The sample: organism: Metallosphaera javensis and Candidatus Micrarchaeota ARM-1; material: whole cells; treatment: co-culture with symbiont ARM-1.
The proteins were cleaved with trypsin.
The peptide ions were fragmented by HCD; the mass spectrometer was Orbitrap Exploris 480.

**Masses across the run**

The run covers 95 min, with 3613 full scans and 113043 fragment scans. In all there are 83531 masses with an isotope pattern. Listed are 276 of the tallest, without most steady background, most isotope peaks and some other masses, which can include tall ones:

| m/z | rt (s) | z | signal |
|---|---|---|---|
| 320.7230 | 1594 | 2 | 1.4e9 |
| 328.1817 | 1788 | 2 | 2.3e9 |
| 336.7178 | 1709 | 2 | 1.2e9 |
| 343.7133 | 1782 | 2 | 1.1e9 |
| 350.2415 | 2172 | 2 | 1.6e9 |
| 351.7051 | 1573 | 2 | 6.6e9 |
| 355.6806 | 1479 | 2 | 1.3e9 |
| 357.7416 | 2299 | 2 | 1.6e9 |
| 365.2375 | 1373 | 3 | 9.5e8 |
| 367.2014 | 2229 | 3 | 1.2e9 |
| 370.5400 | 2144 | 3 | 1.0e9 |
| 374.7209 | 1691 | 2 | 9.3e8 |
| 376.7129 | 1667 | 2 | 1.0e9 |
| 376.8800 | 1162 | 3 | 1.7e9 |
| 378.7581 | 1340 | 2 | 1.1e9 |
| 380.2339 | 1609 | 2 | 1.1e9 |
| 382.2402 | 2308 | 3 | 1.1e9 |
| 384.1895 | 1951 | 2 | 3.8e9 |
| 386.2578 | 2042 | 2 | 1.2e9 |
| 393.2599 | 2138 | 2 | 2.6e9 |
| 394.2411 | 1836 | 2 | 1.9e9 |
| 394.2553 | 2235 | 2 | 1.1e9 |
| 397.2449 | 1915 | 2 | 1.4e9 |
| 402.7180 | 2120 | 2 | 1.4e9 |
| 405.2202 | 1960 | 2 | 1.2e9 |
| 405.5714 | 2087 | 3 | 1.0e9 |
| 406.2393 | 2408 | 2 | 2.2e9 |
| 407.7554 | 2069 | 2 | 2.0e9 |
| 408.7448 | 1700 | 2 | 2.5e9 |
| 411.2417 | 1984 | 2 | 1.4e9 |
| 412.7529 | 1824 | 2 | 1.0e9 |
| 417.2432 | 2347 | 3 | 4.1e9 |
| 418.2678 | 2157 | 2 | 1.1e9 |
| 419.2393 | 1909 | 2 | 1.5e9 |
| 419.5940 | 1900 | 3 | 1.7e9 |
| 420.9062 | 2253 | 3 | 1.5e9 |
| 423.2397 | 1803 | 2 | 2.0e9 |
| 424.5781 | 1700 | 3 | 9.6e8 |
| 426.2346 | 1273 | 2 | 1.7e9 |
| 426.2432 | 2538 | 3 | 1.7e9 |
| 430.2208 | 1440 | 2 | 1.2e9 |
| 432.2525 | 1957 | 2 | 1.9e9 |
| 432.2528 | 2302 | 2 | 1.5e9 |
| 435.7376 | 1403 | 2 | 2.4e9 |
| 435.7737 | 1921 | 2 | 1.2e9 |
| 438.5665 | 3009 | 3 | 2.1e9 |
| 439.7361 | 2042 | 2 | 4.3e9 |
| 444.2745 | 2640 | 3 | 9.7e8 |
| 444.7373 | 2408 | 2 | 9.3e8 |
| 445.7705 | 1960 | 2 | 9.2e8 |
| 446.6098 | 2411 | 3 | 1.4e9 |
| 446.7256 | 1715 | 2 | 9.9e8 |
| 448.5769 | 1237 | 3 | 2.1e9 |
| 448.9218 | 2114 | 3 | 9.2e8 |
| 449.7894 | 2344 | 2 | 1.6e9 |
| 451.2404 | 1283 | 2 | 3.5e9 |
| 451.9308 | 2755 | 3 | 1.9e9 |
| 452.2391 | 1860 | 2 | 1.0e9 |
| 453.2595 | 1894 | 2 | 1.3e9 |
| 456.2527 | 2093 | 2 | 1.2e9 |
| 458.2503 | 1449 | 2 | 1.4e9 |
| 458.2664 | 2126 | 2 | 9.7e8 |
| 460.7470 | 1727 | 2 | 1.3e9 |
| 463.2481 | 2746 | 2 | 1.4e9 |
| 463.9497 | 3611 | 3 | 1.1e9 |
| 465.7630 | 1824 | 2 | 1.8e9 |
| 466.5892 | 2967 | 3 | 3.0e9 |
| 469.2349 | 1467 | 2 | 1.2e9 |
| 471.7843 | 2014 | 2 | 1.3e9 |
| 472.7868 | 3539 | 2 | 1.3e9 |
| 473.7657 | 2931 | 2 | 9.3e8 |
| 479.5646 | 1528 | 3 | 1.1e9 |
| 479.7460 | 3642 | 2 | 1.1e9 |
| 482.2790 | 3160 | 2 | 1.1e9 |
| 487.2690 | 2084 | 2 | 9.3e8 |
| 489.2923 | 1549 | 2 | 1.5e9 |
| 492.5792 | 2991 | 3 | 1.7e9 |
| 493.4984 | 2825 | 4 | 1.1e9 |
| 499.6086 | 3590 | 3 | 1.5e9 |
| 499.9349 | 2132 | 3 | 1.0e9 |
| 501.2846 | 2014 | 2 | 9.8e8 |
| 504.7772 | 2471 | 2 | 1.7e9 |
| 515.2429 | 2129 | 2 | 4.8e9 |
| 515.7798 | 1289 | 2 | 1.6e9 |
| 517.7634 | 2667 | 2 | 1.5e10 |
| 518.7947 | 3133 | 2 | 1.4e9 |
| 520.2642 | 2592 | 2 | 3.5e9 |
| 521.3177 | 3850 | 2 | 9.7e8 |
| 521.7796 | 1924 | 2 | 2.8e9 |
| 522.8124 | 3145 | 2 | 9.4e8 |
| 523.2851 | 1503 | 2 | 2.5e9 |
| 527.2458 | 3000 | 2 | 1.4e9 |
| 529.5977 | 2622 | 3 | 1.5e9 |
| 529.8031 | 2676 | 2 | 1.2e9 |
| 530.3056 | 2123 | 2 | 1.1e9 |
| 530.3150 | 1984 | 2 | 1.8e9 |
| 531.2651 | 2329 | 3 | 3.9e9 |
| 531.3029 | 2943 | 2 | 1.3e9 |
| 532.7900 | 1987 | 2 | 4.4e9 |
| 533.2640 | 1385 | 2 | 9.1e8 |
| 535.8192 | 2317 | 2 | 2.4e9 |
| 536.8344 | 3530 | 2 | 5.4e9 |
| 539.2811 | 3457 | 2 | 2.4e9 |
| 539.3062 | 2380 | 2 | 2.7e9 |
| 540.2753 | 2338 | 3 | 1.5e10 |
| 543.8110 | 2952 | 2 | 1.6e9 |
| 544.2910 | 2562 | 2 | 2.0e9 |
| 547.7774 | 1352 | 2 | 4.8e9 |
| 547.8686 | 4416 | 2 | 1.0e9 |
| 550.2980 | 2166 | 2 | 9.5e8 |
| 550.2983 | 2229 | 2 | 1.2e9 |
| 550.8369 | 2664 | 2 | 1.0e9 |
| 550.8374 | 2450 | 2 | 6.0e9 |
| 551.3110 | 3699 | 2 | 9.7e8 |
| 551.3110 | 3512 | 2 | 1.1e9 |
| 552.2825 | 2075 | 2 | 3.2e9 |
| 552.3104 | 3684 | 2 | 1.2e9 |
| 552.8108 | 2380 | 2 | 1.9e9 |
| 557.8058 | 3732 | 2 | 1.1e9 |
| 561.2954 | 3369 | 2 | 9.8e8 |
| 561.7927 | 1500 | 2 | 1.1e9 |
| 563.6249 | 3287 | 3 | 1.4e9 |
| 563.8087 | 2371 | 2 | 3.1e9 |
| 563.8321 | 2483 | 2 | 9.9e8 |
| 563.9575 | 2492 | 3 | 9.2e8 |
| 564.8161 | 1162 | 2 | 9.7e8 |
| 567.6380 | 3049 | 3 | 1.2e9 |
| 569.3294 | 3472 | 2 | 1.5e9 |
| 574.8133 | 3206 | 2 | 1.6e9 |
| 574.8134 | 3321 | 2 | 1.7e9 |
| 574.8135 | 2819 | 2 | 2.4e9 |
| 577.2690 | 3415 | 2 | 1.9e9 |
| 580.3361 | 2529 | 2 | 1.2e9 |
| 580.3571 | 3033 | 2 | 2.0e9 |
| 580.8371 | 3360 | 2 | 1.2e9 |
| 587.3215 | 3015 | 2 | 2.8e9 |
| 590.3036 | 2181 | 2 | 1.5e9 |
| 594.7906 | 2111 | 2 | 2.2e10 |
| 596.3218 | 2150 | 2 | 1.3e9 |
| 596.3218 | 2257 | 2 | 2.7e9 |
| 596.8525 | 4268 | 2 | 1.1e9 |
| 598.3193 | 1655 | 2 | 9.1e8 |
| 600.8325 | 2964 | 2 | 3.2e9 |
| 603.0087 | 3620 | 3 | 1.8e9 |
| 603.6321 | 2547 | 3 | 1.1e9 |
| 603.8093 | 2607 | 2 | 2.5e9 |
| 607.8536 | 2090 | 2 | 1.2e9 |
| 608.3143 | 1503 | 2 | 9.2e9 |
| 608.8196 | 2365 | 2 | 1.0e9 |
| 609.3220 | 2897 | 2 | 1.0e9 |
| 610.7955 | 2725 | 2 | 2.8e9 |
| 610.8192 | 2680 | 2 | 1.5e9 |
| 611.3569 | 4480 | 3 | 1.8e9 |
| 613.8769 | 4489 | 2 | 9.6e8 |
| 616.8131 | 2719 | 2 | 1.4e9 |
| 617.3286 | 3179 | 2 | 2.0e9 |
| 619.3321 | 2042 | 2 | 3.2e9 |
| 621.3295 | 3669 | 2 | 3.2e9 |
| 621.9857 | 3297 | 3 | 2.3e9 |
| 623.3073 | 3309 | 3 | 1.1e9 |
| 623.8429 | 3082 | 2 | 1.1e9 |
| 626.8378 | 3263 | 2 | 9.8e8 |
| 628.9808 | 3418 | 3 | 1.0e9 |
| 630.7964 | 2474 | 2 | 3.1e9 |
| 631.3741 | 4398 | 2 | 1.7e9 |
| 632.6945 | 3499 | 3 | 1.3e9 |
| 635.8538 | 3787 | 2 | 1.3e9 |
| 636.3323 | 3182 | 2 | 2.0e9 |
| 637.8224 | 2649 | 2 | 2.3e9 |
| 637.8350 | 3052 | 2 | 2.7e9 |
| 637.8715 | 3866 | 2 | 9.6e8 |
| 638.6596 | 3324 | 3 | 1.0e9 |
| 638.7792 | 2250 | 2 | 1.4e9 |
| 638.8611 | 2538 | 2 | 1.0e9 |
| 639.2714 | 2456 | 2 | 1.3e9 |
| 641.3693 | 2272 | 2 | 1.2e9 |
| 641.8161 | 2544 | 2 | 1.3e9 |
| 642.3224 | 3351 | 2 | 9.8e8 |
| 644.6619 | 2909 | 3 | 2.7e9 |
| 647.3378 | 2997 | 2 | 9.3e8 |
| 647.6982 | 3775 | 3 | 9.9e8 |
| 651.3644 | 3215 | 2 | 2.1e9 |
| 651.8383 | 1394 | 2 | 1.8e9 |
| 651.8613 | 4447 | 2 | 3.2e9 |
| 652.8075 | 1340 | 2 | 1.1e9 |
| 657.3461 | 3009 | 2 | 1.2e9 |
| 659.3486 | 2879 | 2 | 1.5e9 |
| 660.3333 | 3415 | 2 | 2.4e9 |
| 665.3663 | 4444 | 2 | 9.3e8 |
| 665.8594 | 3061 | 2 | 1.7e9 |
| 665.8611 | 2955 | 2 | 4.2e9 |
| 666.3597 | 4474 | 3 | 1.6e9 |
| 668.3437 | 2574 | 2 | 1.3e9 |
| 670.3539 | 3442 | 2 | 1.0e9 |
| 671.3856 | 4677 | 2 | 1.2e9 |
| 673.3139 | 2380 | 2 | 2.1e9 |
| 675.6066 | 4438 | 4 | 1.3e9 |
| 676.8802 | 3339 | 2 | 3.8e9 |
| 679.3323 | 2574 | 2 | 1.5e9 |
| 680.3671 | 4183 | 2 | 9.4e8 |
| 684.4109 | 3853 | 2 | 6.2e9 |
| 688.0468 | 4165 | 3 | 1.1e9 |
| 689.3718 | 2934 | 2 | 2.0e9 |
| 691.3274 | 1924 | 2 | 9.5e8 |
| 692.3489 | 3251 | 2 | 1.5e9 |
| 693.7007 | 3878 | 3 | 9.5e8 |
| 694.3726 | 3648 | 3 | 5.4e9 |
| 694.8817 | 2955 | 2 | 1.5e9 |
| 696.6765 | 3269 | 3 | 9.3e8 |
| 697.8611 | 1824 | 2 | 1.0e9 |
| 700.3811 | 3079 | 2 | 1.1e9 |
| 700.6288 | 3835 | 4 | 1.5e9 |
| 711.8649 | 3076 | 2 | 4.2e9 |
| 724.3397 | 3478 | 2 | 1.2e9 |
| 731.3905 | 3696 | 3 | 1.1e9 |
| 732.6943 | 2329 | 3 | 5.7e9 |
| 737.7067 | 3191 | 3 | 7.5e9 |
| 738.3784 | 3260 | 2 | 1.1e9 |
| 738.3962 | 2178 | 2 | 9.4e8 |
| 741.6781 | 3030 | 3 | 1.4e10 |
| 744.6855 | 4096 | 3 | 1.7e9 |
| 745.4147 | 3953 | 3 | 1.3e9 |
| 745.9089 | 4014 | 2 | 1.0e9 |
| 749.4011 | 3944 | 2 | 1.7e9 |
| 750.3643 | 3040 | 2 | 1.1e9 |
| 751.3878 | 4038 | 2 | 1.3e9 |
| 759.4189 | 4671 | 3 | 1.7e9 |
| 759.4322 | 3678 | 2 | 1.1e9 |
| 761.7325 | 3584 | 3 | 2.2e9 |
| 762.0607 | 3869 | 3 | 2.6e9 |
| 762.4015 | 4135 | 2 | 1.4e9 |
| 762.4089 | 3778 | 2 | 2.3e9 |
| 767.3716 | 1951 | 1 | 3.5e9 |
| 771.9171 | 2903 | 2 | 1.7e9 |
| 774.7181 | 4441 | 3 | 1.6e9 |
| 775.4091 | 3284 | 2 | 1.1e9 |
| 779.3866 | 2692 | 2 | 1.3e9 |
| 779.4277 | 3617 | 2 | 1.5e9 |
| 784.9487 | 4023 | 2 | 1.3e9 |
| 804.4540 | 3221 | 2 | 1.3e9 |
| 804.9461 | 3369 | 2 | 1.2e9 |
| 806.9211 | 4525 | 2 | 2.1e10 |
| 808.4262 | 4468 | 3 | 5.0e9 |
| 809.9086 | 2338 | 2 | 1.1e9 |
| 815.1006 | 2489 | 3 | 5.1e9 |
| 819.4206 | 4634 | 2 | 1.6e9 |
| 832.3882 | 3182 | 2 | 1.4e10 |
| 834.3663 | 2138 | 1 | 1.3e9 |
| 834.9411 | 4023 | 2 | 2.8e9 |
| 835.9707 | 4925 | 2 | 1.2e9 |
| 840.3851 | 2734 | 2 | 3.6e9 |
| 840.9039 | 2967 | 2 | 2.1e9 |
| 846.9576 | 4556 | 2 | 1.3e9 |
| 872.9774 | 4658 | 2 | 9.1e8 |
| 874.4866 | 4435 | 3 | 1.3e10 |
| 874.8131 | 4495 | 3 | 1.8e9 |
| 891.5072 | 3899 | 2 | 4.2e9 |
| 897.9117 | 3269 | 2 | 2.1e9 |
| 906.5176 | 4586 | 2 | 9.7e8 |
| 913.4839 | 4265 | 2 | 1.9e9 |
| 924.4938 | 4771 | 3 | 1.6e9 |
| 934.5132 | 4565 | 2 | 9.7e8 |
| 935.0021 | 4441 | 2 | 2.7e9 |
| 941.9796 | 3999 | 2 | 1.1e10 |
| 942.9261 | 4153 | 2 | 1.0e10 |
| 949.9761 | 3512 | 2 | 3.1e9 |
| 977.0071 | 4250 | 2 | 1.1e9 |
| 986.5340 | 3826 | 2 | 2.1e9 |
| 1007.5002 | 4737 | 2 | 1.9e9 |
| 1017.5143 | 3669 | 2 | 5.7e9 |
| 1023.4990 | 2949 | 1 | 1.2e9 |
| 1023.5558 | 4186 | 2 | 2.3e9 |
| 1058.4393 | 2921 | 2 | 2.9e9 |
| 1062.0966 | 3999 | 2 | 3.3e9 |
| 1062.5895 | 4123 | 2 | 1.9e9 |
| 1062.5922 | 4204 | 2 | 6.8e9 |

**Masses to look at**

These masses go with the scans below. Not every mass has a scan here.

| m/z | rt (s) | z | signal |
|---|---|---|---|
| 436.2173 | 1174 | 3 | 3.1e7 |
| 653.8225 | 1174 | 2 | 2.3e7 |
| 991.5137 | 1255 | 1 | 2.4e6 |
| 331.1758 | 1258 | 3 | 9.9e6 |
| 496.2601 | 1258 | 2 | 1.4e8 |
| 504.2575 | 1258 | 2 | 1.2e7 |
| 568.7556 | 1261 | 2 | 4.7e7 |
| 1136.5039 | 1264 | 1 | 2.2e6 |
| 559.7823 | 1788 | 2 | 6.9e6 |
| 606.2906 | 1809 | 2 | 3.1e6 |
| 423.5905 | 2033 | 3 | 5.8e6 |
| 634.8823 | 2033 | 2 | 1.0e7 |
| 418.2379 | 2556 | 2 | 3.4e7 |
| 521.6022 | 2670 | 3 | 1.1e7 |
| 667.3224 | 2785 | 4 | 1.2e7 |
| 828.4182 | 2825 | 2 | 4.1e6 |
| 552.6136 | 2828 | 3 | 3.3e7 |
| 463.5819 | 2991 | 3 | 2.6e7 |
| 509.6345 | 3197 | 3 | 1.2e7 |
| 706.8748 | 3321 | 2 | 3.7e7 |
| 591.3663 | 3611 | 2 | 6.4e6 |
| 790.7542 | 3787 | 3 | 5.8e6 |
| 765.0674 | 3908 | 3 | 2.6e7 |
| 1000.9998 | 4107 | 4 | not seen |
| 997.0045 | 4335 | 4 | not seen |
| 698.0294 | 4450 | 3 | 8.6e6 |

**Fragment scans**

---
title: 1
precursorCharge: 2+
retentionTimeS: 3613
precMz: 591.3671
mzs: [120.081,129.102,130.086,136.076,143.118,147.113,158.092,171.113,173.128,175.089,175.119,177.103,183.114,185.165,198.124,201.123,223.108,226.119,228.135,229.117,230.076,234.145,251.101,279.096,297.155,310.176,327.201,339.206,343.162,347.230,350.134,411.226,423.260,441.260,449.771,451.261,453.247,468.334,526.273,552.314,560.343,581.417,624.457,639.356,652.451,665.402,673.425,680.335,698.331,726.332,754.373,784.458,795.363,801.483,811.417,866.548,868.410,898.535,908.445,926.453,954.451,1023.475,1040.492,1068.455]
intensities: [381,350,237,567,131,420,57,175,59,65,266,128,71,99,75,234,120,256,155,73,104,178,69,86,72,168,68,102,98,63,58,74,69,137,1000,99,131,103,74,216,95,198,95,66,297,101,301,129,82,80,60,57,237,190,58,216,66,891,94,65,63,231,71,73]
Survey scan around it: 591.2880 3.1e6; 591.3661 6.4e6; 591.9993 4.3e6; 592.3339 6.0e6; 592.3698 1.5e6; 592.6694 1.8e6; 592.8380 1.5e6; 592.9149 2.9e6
Putative peptide: LGIPQLNVLSK 0.99
Assigned peaks: 449.77 y(8)^2 | 898.54 y(8) | 147.11 y(1) | 129.10 y(1)-H2O | 673.43 y(6) | 130.09 y(1)-NH3 | 552.31 int PQLNV | 801.48 y(7) | 234.15 y(2) | 171.11 b(2) | 441.26 y(8)-NH3^2 | 453.25 int PQLN | 143.12 a(2) | 665.40 int PQLNVL | 560.34 y(5) | 327.20 int LNV | 347.23 y(3) | 784.46 y(7)-NH3

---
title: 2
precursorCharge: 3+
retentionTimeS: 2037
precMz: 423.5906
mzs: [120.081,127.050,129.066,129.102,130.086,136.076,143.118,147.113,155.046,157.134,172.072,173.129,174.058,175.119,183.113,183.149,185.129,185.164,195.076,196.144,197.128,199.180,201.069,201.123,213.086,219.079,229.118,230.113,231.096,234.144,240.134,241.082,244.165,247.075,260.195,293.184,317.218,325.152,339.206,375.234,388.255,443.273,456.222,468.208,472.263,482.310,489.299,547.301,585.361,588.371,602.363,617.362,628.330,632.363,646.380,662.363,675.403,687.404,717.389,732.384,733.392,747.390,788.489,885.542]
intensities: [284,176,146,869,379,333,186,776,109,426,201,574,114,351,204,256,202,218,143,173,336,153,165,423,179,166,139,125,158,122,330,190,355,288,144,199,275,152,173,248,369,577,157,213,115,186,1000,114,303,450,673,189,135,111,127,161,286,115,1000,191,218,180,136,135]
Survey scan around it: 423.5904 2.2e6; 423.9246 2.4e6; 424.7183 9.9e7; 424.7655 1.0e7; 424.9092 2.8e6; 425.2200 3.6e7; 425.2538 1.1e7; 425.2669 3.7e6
Putative peptide: GNIVPLKEALSK 0.99
Assigned peaks: 129.10 y(1)-H2O | 147.11 y(1) | 443.27 y(8)^2 | 201.12 y(4)-NH3^2 | 130.09 y(1)-NH3 | 675.40 y(6) | 172.07 b(2) | 788.49 y(7) | 885.54 y(8) | 234.14 y(2) | 155.05 b(2)-NH3

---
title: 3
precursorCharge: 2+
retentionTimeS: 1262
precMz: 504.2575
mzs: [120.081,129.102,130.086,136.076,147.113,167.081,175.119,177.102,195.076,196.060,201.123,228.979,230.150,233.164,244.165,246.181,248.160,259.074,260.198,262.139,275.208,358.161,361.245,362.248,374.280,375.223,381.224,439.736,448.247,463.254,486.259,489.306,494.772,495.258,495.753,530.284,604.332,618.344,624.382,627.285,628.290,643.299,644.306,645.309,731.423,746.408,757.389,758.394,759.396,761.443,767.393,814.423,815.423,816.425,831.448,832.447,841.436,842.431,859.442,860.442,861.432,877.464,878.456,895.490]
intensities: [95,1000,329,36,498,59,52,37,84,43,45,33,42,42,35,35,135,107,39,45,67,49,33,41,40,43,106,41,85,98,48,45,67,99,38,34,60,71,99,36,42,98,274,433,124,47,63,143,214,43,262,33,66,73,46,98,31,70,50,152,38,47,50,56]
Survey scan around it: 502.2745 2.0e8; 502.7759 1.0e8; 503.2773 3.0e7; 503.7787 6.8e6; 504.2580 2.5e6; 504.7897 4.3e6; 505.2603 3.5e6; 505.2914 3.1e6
Putative peptide: EM[Oxidation]LEDVKK 0.99
Assigned peaks: 129.10 y(1)-H2O | 147.11 y(1) | 130.09 y(1)-NH3 | 860.44 y(7)-H2O | 731.42 y(6) | 259.07 b(2)-H2O | 495.26 parent-H2O^2 | 618.34 y(5) | 275.21 y(2) | 878.46 y(7) | 358.16 int LED | 489.31 y(4) | 439.74 y(7)^2 | 374.28 y(3) | 495.75 parent-NH3^2 | 861.43 y(7)-NH3

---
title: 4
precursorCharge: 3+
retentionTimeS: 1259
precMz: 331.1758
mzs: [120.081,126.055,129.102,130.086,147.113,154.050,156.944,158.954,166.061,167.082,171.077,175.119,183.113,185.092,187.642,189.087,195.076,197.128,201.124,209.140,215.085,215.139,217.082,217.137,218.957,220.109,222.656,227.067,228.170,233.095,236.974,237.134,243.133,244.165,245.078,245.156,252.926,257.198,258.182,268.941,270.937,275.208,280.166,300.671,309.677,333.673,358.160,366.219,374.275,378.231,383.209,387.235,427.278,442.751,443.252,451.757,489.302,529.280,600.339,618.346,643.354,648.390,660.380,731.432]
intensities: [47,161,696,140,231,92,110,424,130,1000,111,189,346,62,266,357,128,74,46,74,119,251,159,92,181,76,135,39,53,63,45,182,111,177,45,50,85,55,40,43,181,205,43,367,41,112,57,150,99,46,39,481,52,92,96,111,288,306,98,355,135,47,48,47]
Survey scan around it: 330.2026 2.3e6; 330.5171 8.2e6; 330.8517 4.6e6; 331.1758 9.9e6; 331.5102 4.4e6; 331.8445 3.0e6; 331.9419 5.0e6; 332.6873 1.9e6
Relative to scan 3, this peptide measures about 15.99 Da lighter. Recurring here: scan 3's y(1), y(2), y(3), y(4), y(5) and y(6).
Putative peptide: EMLEDVKK 0.99
Assigned peaks: 129.10 y(1)-H2O | 300.67 y(5)-H2O^2 | 618.35 y(5) | 489.30 y(4) | 187.64 y(3)^2 | 147.11 y(1) | 275.21 y(2) | 366.22 y(6)^2 | 130.09 y(1)-NH3 | 374.28 y(3) | 600.34 y(5)-H2O | 233.10 a(2) | 358.16 int LED | 257.20 y(2)-H2O | 245.16 y(4)^2 | 731.43 y(6) | 309.68 y(5)^2 | 258.18 y(2)-NH3

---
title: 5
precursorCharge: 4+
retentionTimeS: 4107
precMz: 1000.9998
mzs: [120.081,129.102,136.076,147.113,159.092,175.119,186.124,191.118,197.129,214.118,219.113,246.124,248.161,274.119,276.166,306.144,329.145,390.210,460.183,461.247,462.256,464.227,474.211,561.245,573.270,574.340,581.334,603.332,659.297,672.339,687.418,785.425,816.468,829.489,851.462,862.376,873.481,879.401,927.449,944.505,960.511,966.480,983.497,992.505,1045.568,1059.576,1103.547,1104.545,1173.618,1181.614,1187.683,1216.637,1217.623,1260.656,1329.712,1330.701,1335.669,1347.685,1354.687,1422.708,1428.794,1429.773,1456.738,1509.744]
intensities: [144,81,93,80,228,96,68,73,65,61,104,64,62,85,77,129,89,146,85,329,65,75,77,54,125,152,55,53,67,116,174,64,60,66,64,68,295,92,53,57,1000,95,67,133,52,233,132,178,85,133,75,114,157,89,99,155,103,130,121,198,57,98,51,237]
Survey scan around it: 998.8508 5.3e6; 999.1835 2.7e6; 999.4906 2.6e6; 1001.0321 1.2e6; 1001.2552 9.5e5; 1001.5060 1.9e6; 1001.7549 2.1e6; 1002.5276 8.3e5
Putative peptide: KMGINIAVGYGM[Oxidation]SETAPVLTVAYYTPEVEKLPEED[Methyl]R 0.10; or KM[Oxidation]GINIAVGYGMSETAPVLTVAYYTPEVEKLPE[Methyl]EDR 0.05; or KMGINIAVGYGM[Oxidation]SETAPVLTVAYYTPEVEKLPE[Methyl]EDR 0.05; or KMGINIAVGYGM[Oxidation]SETAPVLTVAYYTPEVEKLPEE[Methyl]DR 0.05
The doubt is over which residue is modified.
Assigned peaks (first sequence): 1181.61 y(20)^2 | 1354.69 y(11) | 175.12 y(1) | 966.48 y(25)^3 | 136.08 imm. Y | 659.30 y(5)

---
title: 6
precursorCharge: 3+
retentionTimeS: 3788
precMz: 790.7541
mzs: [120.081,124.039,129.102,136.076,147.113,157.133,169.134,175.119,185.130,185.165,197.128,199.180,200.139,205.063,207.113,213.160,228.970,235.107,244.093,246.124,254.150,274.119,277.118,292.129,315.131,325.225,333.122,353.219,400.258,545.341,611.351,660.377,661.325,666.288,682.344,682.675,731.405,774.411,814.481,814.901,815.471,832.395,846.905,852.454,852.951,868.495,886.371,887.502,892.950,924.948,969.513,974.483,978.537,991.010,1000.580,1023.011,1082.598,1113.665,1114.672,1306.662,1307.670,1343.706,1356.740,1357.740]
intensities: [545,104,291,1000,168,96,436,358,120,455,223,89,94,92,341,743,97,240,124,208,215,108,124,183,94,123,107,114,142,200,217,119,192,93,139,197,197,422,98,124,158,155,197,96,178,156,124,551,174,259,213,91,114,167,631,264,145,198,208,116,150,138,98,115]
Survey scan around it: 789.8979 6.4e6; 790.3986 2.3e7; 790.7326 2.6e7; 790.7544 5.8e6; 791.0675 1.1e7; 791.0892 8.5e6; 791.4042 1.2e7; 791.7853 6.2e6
Putative peptide: VLIPVGVSM[Oxidation]DGGFLTHSEQIVR 0.90
Assigned peaks: 213.16 b(2) | 120.08 imm. F | 185.17 a(2) | 175.12 y(1) | 1023.01 y(19)^2 | 924.95 y(17)^2 | 254.15 int PVG | 969.51 y(8) | 731.41 y(6) | 846.91 y(15)^2 | 682.68 y(19)^3 13C | 892.95 y(17)-CH4SO^2 | 991.01 y(19)-CH4SO^2 | 1082.60 y(9) | 682.34 y(19)^3 | 1343.71 y(12) | 814.90 y(15)-CH4SO^2 | 353.22 int PVGV | 974.48 y(18)^2

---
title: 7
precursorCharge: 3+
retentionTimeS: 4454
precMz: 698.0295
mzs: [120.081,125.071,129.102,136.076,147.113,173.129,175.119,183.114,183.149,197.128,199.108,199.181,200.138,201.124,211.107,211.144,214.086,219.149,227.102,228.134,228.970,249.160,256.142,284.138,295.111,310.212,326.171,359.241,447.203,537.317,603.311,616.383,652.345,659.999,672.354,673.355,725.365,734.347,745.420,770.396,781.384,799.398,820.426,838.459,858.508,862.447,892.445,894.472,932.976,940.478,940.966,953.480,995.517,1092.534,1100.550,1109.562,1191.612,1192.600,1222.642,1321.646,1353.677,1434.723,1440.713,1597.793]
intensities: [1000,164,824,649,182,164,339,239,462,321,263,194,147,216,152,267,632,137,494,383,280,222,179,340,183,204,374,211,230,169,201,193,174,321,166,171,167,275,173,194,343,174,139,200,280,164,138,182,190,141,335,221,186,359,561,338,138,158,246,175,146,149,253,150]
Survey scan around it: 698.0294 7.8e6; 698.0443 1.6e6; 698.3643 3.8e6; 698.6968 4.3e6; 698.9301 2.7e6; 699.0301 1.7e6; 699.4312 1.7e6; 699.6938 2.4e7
Putative peptide: LPPWYLEVTEKMEDLAR with an M+2 precursor 0.99
Assigned peaks: 136.08 imm. Y | 183.15 a(2) | 1092.53 y(9) | 175.12 y(1) | 734.35 y(6) | 211.14 b(2) | 359.24 y(3) | 603.31 y(5) | 862.45 y(7) | 940.48 y(15)^2 | 1191.61 y(10)

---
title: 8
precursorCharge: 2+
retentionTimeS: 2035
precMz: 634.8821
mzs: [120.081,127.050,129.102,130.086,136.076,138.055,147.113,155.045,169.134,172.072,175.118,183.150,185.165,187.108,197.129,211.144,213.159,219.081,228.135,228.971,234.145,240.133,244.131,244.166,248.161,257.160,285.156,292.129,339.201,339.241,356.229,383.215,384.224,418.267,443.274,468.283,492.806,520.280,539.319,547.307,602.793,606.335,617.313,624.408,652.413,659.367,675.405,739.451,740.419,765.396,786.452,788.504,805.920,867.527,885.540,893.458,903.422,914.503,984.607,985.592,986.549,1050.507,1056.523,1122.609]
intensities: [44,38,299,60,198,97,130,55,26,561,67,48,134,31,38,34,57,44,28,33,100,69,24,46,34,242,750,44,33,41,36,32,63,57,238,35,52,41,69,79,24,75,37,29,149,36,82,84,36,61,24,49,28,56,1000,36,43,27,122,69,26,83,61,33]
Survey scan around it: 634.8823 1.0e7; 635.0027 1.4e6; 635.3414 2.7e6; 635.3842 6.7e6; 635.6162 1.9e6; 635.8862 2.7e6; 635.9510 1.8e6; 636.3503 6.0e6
Same neutral mass as scan 2, at another charge and at about the same time. Recurring here: scan 2's b(2), y(1), y(2), y(6), y(8) and y(8)^2.
Putative peptide: GNIVPLKEALSK 0.99
Assigned peaks: 885.54 y(8) | 285.16 b(3) | 172.07 b(2) | 129.10 y(1)-H2O | 257.16 a(3) | 443.27 y(8)^2 | 185.17 int IV-CO | 147.11 y(1) | 984.61 y(9) | 234.15 y(2) | 675.41 y(6) | 547.31 y(5) | 539.32 int PLKEA | 384.22 b(4) | 130.09 y(1)-NH3 | 213.16 int IV | 418.27 y(4) | 867.53 y(8)-H2O | 155.05 b(2)-NH3 | 492.81 y(9)^2 | 183.15 int PL-CO | 339.24 int PLK | 197.13 int VP | 356.23 a(4) | 468.28 int PLKE | 211.14 int PL | 228.14 int NI | 169.13 int VP-CO

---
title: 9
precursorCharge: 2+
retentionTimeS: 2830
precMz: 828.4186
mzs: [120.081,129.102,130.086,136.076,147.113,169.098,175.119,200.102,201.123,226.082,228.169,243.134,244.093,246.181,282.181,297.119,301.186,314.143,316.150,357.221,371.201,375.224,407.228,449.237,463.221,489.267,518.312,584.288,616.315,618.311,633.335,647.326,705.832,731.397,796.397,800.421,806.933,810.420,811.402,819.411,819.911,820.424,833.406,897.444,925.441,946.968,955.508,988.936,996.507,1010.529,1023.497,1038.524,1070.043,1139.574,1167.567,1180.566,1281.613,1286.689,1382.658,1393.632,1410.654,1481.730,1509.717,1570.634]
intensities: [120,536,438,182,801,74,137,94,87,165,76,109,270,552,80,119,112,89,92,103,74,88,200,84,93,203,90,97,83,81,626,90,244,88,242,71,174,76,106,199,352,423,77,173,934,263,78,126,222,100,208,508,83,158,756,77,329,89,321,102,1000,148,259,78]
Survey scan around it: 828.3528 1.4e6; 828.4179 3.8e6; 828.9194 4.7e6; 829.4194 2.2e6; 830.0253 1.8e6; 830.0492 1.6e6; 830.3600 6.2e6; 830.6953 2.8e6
Putative peptide: RFTIDYELENEVK 0.99
Assigned peaks: 1410.65 b(11) | 925.44 b(7) | 147.11 y(1) | 1167.57 b(9) | 633.34 b(5) | 246.18 y(2) | 129.10 y(1)-H2O | 1038.52 b(8) | 130.09 y(1)-NH3 | 819.91 parent-NH3^2 | 1281.61 b(10) | 1382.66 a(11) | 244.09 int EN | 1509.72 b(12) | 705.83 b(11)^2 | 796.40 b(6) | 1023.50 y(8) | 489.27 y(4) | 819.41 parent-H2O^2 | 136.08 imm. Y | 897.44 a(7) | 226.08 int EN-H2O | 1139.57 a(9) | 1481.73 a(12) | 120.08 imm. F | 243.13 int EL | 1393.63 b(11)-NH3 | 1010.53 a(8) | 584.29 b(9)^2 | 463.22 b(7)^2 | 518.31 b(4) | 375.22 y(3) | 731.40 y(6) | 618.31 y(5) | 228.17 y(2)-H2O

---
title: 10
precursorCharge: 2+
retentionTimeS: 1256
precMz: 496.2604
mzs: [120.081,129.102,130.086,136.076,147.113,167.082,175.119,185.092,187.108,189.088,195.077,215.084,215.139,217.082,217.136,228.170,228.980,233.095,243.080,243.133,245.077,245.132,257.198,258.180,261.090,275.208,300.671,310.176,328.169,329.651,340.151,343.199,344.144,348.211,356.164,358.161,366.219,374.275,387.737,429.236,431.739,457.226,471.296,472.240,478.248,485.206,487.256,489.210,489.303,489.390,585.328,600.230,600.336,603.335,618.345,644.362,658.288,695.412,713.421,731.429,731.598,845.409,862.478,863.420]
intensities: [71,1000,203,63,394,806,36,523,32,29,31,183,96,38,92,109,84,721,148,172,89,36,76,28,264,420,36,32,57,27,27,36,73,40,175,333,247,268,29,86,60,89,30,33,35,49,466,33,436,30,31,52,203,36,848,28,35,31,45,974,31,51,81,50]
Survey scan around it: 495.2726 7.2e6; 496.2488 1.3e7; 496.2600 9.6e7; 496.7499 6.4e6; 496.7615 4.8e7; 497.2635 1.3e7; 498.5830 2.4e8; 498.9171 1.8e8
Same neutral mass as scan 4, at another charge and at about the same time. The peaks in common include that scan's y(1), y(2), y(3), y(4), y(5), y(6) and y(6)^2.
Putative peptide: EMLEDVKK 0.99
Assigned peaks: 129.10 y(1)-H2O | 731.43 y(6) | 618.35 y(5) | 233.10 a(2) | 487.26 parent-H2O^2 | 489.30 y(4) | 275.21 y(2) | 147.11 y(1) | 358.16 int LED | 374.28 y(3) | 261.09 b(2) | 366.22 y(6)^2 | 130.09 y(1)-NH3 | 600.34 y(5)-H2O | 356.16 b(3)-H2O | 243.13 int LE | 243.08 b(2)-H2O | 228.17 int VK | 215.14 int LE-CO | 217.14 int ML-CO | 245.08 int ED | 457.23 int LEDV | 862.48 y(7) | 257.20 y(2)-H2O | 344.14 int EDV | 431.74 y(7)^2 | 600.23 b(5)-H2O | 845.41 b(7) | 485.21 b(4)-H2O | 713.42 y(6)-H2O | 217.08 int ED-CO | 300.67 y(5)-H2O^2 | 245.13 int ML | 343.20 int DVK | 472.24 int EDVK | 471.30 y(4)-H2O | 258.18 y(2)-NH3 | 340.15 int LED-H2O

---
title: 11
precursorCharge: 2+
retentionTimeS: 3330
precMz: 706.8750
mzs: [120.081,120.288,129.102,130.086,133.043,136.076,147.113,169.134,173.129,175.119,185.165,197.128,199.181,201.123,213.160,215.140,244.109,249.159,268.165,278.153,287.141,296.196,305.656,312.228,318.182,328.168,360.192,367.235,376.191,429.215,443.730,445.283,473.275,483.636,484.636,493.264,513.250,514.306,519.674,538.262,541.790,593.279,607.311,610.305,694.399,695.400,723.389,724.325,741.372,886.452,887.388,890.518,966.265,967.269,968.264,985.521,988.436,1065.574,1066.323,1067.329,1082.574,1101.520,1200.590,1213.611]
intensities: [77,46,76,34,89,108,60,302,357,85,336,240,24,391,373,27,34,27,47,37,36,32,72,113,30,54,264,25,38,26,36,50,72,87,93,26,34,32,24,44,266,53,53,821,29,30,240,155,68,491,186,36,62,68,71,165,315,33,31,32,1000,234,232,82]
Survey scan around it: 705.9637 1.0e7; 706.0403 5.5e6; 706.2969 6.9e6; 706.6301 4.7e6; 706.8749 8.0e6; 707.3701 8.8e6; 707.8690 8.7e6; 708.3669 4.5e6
Putative peptide: VIVLTYGEFSER 0.99
Assigned peaks: 213.16 b(2) | 185.17 a(2) | 988.44 y(8) | 1101.52 y(9) | 1200.59 y(10) | 887.39 y(7) | 724.33 y(6) | 312.23 b(3) | 136.08 imm. Y | 175.12 y(1) | 120.08 imm. F | 538.26 y(4)

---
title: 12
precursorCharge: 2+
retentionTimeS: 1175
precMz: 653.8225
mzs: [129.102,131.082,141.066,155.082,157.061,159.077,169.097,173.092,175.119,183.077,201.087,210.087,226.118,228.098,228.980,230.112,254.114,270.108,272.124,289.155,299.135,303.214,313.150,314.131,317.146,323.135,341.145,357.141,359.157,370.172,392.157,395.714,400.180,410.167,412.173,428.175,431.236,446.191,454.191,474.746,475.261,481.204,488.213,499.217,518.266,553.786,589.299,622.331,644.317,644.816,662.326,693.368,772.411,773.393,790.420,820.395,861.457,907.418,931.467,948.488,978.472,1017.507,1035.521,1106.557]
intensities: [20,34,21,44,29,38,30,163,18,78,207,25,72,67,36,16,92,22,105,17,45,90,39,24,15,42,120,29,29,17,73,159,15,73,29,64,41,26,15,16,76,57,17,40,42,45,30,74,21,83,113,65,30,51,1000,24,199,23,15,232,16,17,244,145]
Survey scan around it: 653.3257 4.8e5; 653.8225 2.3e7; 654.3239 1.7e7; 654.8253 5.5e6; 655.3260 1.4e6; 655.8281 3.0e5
Putative peptide: EAASSAPAFGDRK 0.99
Assigned peaks: 790.42 y(7) | 1035.52 y(10) | 948.49 y(9) | 201.09 b(2) | 861.46 y(8) | 173.09 a(2) | 395.71 y(7)^2 | 1106.56 y(11) | 341.15 b(4)-H2O | 272.12 b(3) | 254.11 b(3)-H2O | 303.21 y(2) | 644.82 parent-H2O^2 | 183.08 b(2)-H2O | 475.26 y(4) | 622.33 y(5) | 693.37 y(6) | 428.18 b(5)-H2O | 773.39 y(7)-NH3 | 553.79 y(11)^2 | 518.27 y(10)^2 | 431.24 y(8)^2 | 499.22 b(6)-H2O | 159.08 int AS | 131.08 int AS-CO | 589.30 y(12)^2 | 169.10 int AP | 772.41 y(7)-H2O | 359.16 b(4) | 446.19 b(5) | 141.07 int AS-H2O | 644.32 int PAFGDR | 129.10 y(1)-H2O | 1017.51 y(10)-H2O | 488.21 int PAFGD | 474.75 y(9)^2 | 230.11 int AAS | 317.15 int AASS | 931.47 y(9)-NH3

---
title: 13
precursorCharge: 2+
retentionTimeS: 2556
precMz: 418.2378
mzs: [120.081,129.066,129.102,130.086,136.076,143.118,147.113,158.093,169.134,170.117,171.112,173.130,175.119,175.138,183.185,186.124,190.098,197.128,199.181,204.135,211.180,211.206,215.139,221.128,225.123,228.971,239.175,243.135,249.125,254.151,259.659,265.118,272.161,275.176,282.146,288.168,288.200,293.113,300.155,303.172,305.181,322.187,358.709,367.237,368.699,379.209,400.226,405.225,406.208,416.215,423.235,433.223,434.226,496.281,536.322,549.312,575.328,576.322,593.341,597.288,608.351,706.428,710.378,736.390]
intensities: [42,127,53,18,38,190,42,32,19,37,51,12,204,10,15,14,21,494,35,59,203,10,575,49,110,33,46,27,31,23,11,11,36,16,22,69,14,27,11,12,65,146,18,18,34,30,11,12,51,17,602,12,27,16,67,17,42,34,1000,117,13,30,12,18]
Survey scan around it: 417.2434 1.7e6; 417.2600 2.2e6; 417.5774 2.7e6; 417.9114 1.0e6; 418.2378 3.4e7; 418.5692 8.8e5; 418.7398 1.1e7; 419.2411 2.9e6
Putative peptide: EIGLTFR 0.98
Assigned peaks: 593.34 y(5) | 423.24 y(3) | 215.14 a(2) | 175.12 y(1) | 143.12 int IG-CO | 322.19 y(2) | 225.12 b(2)-H2O | 288.17 y(5)-H2O^2 | 536.32 y(4) | 406.21 y(3)-NH3 | 171.11 int IG | 221.13 int TF-CO | 575.33 y(5)-H2O | 120.08 imm. F | 272.16 a(3) | 158.09 y(1)-NH3 | 249.13 int TF | 706.43 y(6) | 243.14 b(2) | 282.15 b(3)-H2O | 496.28 b(5)-H2O | 405.23 y(3)-H2O | 300.16 b(3) | 259.66 y(4)-H2O^2

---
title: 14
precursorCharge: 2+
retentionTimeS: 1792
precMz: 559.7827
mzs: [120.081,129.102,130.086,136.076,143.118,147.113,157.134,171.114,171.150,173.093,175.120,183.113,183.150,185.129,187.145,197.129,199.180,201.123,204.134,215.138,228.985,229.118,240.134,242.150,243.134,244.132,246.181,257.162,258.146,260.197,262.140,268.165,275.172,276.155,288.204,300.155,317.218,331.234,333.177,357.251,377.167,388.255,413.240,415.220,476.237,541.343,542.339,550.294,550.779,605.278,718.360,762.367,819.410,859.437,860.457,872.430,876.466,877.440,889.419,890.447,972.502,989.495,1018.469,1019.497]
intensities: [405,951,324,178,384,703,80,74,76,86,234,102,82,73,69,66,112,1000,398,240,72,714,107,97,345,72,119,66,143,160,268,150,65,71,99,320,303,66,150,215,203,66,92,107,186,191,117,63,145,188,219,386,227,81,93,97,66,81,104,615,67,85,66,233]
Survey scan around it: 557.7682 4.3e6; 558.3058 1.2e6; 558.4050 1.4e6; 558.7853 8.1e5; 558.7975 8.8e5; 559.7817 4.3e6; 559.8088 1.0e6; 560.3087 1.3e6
Putative peptide: VEATLEVDDK 0.99
Assigned peaks: 201.12 a(2) | 129.10 y(1)-H2O | 229.12 b(2) | 147.11 y(1) | 890.45 y(8) | 243.13 int LE | 130.09 y(1)-NH3 | 300.16 b(3) | 262.14 y(2) | 215.14 int TL | 1019.50 y(9) | 819.41 y(7) | 718.36 y(6) | 377.17 y(3) | 605.28 y(5) | 476.24 y(4) | 550.78 parent-H2O^2 | 415.22 int EATL | 872.43 y(8)-H2O | 173.09 int AT | 244.13 y(2)-H2O | 187.15 int TL-CO | 197.13 int TL-H2O

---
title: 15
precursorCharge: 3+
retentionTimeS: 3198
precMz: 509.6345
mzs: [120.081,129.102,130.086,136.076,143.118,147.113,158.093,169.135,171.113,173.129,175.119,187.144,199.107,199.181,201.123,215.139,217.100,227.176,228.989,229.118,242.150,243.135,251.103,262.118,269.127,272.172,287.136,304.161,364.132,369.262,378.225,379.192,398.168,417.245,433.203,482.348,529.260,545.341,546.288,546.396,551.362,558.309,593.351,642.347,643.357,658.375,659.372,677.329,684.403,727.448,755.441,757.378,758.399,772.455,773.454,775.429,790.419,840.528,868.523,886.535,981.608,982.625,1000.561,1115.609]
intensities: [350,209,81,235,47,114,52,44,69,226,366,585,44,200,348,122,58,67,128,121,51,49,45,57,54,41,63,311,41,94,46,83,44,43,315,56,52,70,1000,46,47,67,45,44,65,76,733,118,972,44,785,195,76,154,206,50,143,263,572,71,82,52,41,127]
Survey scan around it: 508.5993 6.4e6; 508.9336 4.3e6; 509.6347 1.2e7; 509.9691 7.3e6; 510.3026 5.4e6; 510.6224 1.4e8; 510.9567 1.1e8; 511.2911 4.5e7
Putative peptide: RVLLSDALILEER 0.99
Assigned peaks: 546.29 y(4) | 684.40 b(6) | 755.44 b(7) | 659.37 y(5) | 868.52 b(8) | 175.12 y(1) | 120.08 b(2)-NH3^2 | 201.12 int LS | 433.20 y(3) | 304.16 y(2) | 840.53 a(8) | 173.13 int LS-CO | 199.18 int LL-CO | 772.46 y(6) | 215.14 int LE-CO | 369.26 b(3) | 981.61 b(9) | 227.18 int LL | 287.14 y(2)-NH3 | 482.35 b(4) | 529.26 y(4)-NH3 | 158.09 y(1)-NH3 | 243.14 int LE | 551.36 b(5)-H2O | 378.23 b(7)^2 | 727.45 a(7) | 642.35 y(5)-NH3

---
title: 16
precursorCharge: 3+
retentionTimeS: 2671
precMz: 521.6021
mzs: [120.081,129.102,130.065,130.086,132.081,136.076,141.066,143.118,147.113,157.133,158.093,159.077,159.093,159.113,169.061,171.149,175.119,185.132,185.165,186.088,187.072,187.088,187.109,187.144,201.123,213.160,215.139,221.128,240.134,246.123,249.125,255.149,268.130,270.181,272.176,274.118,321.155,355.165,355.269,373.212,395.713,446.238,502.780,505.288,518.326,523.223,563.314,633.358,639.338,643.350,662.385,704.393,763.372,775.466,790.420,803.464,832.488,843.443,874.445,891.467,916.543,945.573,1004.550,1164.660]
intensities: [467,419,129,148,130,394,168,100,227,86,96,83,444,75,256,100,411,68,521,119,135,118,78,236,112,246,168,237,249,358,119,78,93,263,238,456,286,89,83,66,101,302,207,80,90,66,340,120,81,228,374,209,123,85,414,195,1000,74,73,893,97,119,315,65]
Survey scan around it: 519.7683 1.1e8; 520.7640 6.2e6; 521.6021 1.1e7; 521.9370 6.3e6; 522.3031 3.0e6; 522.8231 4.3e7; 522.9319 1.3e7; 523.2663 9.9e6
Putative peptide: DGISWITFNRPEK 0.99
Assigned peaks: 891.47 y(7) | 120.08 imm. F | 159.09 imm. W | 129.10 y(1)-H2O | 790.42 y(6) | 1004.55 y(8) | 446.24 y(7)^2 | 643.35 y(5) | 147.11 y(1) | 502.78 y(8)^2 | 130.09 y(1)-NH3 | 395.71 y(6)^2 | 268.13 b(3)-H2O | 355.17 b(4)-H2O | 639.34 y(10)^2 | 187.11 y(3)^2 | 874.45 y(7)-NH3 | 373.21 y(3)

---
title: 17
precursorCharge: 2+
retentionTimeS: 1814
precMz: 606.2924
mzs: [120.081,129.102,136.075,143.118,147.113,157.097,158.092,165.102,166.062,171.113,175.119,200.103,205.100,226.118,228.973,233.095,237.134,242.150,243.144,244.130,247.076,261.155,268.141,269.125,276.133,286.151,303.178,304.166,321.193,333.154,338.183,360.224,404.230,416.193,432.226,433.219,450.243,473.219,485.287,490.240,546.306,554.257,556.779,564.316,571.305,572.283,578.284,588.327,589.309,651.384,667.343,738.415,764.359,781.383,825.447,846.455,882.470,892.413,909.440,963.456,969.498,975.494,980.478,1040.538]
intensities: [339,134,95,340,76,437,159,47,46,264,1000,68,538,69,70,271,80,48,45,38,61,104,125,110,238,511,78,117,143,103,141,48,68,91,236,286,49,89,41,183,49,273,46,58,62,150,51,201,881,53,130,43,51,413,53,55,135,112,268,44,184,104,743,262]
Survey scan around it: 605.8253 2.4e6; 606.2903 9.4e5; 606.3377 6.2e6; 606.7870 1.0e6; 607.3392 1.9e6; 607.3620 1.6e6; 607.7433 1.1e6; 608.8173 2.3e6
Putative peptide: no reliable match
Seems to contain ions of: AVASGSSYTVIR [z=2] - 171.11 b(2) | 175.12 y(1) | 242.15 b(3) | 651.38 y(5) | 738.42 y(6) | 825.45 y(7) | 882.47 y(8) | 969.50 y(9) | 1040.54 y(10)

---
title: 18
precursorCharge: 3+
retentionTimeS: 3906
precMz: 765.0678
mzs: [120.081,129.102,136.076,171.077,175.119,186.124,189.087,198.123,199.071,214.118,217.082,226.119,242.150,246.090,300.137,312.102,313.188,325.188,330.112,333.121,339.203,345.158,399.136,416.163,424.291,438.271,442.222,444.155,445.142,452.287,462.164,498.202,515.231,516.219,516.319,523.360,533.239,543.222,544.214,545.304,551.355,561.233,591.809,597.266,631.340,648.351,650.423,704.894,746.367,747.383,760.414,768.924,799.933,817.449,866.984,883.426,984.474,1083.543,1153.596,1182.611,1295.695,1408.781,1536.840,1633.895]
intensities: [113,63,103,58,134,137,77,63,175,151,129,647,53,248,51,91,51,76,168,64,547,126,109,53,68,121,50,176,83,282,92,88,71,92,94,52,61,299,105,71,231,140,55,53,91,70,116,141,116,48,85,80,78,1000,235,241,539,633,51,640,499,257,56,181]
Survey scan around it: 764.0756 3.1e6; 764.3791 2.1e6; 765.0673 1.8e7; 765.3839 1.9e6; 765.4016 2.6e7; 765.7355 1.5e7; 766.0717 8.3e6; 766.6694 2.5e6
Putative peptide: ESMNVVPQIIVVTHDDEVLR 0.99
Assigned peaks: 817.45 y(14)^2 | 226.12 int PQ | 1182.61 y(10) | 1083.54 y(9) | 339.20 int PQI | 984.47 y(8) | 1295.70 y(11) | 543.22 b(5)-H2O | 452.29 int PQII | 1408.78 y(12) | 246.09 int MN | 883.43 y(7) | 866.98 y(15)^2 | 551.36 int PQIIV | 1633.90 y(14) | 444.16 b(4)-H2O | 199.07 b(2)-H2O | 330.11 b(3)-H2O | 214.12 int NV | 704.89 y(12)^2 | 561.23 b(5) | 186.12 int NV-CO | 175.12 y(1) | 217.08 b(2) | 345.16 int MNV | 438.27 int VPQI | 650.42 int PQIIVV | 746.37 y(6) | 516.32 y(4) | 462.16 b(4) | 631.34 y(5) | 760.41 y(13)-NH3^2 | 445.14 b(4)-NH3 | 768.92 y(13)^2 | 189.09 a(2) | 325.19 int VPQ | 648.35 y(11)^2 | 333.12 int SMN | 198.12 int PQ-CO | 533.24 a(5) | 1536.84 y(13) | 591.81 y(10)^2 | 242.15 int QI | 313.19 int NVV | 442.22 y(7)^2

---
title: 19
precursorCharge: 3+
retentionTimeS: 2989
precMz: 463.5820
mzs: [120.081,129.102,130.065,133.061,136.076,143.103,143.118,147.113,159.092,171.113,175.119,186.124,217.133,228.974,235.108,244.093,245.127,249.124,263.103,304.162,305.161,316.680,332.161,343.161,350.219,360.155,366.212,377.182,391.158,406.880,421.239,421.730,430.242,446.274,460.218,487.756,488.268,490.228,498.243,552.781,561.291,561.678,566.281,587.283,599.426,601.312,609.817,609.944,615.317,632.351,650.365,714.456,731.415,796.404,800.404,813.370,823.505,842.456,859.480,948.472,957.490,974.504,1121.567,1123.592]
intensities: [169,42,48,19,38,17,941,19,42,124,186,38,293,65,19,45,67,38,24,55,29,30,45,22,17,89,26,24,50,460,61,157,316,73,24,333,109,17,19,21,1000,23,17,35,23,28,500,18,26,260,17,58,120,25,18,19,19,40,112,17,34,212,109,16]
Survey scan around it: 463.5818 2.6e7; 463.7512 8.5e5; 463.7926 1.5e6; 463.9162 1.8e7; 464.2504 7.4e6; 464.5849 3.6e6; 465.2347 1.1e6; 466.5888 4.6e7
Putative peptide: GLPFEQVWKER 0.85
Assigned peaks: 561.29 y(8)^2 | 143.12 a(2) | 609.82 y(9)^2 | 406.88 y(9)^3 | 487.76 y(7)^2 | 217.13 int PF-CO | 974.50 y(7) | 175.12 y(1) | 120.08 imm. F | 171.11 b(2) | 1121.57 y(8) | 245.13 int PF | 304.16 y(2) | 159.09 imm. W | 957.49 b(8) | 601.31 y(4)-NH3 | 552.78 y(8)-NH3^2

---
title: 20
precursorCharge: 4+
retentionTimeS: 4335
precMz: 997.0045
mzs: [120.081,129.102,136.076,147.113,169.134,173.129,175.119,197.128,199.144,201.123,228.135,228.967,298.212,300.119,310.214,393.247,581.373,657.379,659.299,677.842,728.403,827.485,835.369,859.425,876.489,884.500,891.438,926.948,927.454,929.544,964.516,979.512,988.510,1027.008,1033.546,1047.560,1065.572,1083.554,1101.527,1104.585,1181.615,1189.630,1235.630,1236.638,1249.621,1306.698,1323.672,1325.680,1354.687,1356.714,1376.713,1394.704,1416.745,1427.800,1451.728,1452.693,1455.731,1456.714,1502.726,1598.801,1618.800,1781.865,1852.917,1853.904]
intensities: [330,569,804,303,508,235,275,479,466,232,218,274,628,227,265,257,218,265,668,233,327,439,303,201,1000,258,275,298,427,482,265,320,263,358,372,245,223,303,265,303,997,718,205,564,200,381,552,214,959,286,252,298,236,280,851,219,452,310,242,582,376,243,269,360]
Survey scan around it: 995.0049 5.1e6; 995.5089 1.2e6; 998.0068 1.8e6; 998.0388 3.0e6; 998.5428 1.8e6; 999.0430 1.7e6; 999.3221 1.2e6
Putative peptide: none found

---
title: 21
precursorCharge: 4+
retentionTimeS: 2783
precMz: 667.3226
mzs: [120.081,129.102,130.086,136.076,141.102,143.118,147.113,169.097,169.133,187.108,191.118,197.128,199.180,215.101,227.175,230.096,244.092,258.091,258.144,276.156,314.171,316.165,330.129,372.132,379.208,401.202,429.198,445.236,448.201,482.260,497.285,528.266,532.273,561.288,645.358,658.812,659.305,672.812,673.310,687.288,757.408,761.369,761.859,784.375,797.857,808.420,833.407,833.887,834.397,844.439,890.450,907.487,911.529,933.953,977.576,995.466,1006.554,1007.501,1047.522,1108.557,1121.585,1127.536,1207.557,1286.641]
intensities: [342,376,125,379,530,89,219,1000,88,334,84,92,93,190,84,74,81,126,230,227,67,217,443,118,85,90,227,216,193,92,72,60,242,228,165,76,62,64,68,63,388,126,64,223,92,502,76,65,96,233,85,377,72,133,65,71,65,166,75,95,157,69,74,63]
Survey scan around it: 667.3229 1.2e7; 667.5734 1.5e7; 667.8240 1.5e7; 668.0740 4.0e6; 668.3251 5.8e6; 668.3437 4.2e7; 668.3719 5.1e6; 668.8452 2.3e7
Putative peptide: PAFPC[Carbamidomethyl]NLSINHEAAHYSPVIGDEK 0.99
Assigned peaks: 169.10 b(2) | 141.10 a(2) | 757.41 y(7) | 136.08 imm. Y | 129.10 y(1)-H2O | 120.08 imm. F | 844.44 y(8) | 258.14 y(2)-H2O | 561.29 y(5) | 276.16 y(2) | 784.38 y(21)^3 | 147.11 y(1) | 316.17 b(3) | 448.20 y(4) | 1007.50 y(9) | 933.95 y(17)^2 | 258.09 int PC[Carbamidomethyl] | 130.09 y(1)-NH3 | 372.13 int PC[Carbamidomethyl]N | 834.40 y(15)^2 13C | 197.13 int PV | 482.26 int PVIGD | 169.13 int PV-CO | 379.21 y(7)^2 | 833.41 y(22)^3 | 1047.52 y(19)^2 | 230.10 int PC[Carbamidomethyl]-CO | 1127.54 y(20)^2 | 833.89 y(15)^2 | 761.86 b(14)^2 | 1286.64 y(12) | 687.29 b(6)

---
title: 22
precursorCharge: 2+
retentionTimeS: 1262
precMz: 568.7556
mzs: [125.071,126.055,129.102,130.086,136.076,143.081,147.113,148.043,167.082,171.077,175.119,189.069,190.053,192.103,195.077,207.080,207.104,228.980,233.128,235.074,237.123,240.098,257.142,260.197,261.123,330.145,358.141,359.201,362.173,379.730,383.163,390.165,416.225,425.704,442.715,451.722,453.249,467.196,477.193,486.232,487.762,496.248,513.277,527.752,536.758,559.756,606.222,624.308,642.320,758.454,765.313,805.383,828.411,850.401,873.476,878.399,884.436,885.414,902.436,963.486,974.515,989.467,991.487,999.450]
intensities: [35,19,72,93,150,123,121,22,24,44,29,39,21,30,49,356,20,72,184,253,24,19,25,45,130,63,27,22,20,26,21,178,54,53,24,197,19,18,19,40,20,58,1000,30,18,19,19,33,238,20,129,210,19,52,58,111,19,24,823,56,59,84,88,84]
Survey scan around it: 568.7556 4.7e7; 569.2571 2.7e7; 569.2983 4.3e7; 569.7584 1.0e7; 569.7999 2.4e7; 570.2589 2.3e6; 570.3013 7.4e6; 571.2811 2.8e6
Putative peptide: M[Oxidation]SPYEPGPSR 0.99
Assigned peaks: 513.28 y(5) | 902.44 y(8) | 207.08 a(2) | 235.07 b(2) | 642.32 y(6) | 805.38 y(7) | 451.72 y(8)^2 | 233.13 int PY-CO | 390.17 int PYE | 136.08 imm. Y | 261.12 int PY | 989.47 y(9) | 496.25 y(5)-NH3 | 416.23 y(4) | 171.08 b(2)-CH4SO | 486.23 y(9)-H2O^2 | 624.31 y(6)-H2O | 175.12 y(1) | 257.14 y(5)^2 | 442.72 y(8)-H2O^2 | 885.41 y(8)-NH3 | 359.20 y(3) | 606.22 b(5)-H2O | 536.76 parent-CH4SO^2

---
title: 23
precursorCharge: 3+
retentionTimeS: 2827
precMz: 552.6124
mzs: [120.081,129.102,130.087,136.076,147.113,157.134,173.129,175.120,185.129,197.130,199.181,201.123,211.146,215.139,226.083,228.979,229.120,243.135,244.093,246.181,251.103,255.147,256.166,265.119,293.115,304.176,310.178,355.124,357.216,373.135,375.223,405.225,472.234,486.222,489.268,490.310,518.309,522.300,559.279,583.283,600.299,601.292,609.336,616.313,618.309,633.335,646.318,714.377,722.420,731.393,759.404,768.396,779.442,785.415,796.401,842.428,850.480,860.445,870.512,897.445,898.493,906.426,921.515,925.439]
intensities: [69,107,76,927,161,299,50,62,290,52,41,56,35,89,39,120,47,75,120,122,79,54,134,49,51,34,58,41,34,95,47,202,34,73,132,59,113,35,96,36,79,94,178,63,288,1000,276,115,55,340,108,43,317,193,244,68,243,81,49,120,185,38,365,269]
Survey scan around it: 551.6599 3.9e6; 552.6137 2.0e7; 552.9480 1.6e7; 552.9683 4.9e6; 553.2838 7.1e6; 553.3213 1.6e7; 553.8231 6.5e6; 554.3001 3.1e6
The same neutral mass as scan 9, in a different charge state and at about the same time. The peaks in common include scan 9's b(6), b(7), y(1), y(2), y(3), y(4), y(5) and y(6).
Putative peptide: RFTIDYELENEVK 0.99
Assigned peaks: 633.34 b(5) | 136.08 imm. Y | 731.39 y(6) | 618.31 y(5) | 925.44 b(7) | 796.40 b(6) | 405.23 b(3) | 147.11 y(1) | 489.27 y(4) | 246.18 y(2) | 897.45 a(7) | 244.09 int EN | 518.31 b(4) | 129.10 y(1)-H2O | 373.14 int ENE | 215.14 int TI | 600.30 y(5)-H2O | 130.09 y(1)-NH3 | 243.14 int EL | 486.22 int ELEN | 120.08 imm. F | 842.43 y(7)-H2O | 616.31 b(5)-NH3 | 490.31 a(4) | 201.12 int ID-CO | 197.13 int TI-H2O | 293.12 int YE | 265.12 int YE-CO | 229.12 int ID | 375.22 y(3) | 355.12 int ENE-H2O | 226.08 int EN-H2O | 357.22 y(3)-H2O | 304.18 b(2)

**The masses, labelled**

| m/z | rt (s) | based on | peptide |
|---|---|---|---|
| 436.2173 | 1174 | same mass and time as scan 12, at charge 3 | EAASSAPAFGDRK |
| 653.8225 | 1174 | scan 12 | EAASSAPAFGDRK |
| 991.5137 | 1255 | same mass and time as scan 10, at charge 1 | EMLEDVKK |
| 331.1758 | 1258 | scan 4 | EMLEDVKK |
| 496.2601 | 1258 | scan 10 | EMLEDVKK |
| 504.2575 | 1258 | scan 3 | EM[Oxidation]LEDVKK |
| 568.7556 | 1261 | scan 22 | M[Oxidation]SPYEPGPSR |
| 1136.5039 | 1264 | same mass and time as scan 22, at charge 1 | M[Oxidation]SPYEPGPSR |
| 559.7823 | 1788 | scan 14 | VEATLEVDDK |
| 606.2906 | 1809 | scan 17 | unknown |
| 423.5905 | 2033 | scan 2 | GNIVPLKEALSK |
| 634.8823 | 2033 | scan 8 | GNIVPLKEALSK |
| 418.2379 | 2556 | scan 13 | EIGLTFR |
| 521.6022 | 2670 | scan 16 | DGISWITFNRPEK |
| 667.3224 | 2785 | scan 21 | PAFPC[Carbamidomethyl]NLSINHEAAHYSPVIGDEK |
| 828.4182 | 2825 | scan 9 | RFTIDYELENEVK |
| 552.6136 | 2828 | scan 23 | RFTIDYELENEVK |
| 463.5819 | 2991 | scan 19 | GLPFEQVWKER |
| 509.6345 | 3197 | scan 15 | RVLLSDALILEER |
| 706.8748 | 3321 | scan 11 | VIVLTYGEFSER |
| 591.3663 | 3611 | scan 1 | LGIPQLNVLSK |
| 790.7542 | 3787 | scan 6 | VLIPVGVSM[Oxidation]DGGFLTHSEQIVR |
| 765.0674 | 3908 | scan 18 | ESMNVVPQIIVVTHDDEVLR |
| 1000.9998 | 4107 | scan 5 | KMGINIAVGYGM[Oxidation]SETAPVLTVAYYTPEVEKLPEED[Methyl]R (only a guess) |
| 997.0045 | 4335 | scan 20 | unknown |
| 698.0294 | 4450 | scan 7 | LPPWYLEVTEKMEDLAR with an M+2 precursor |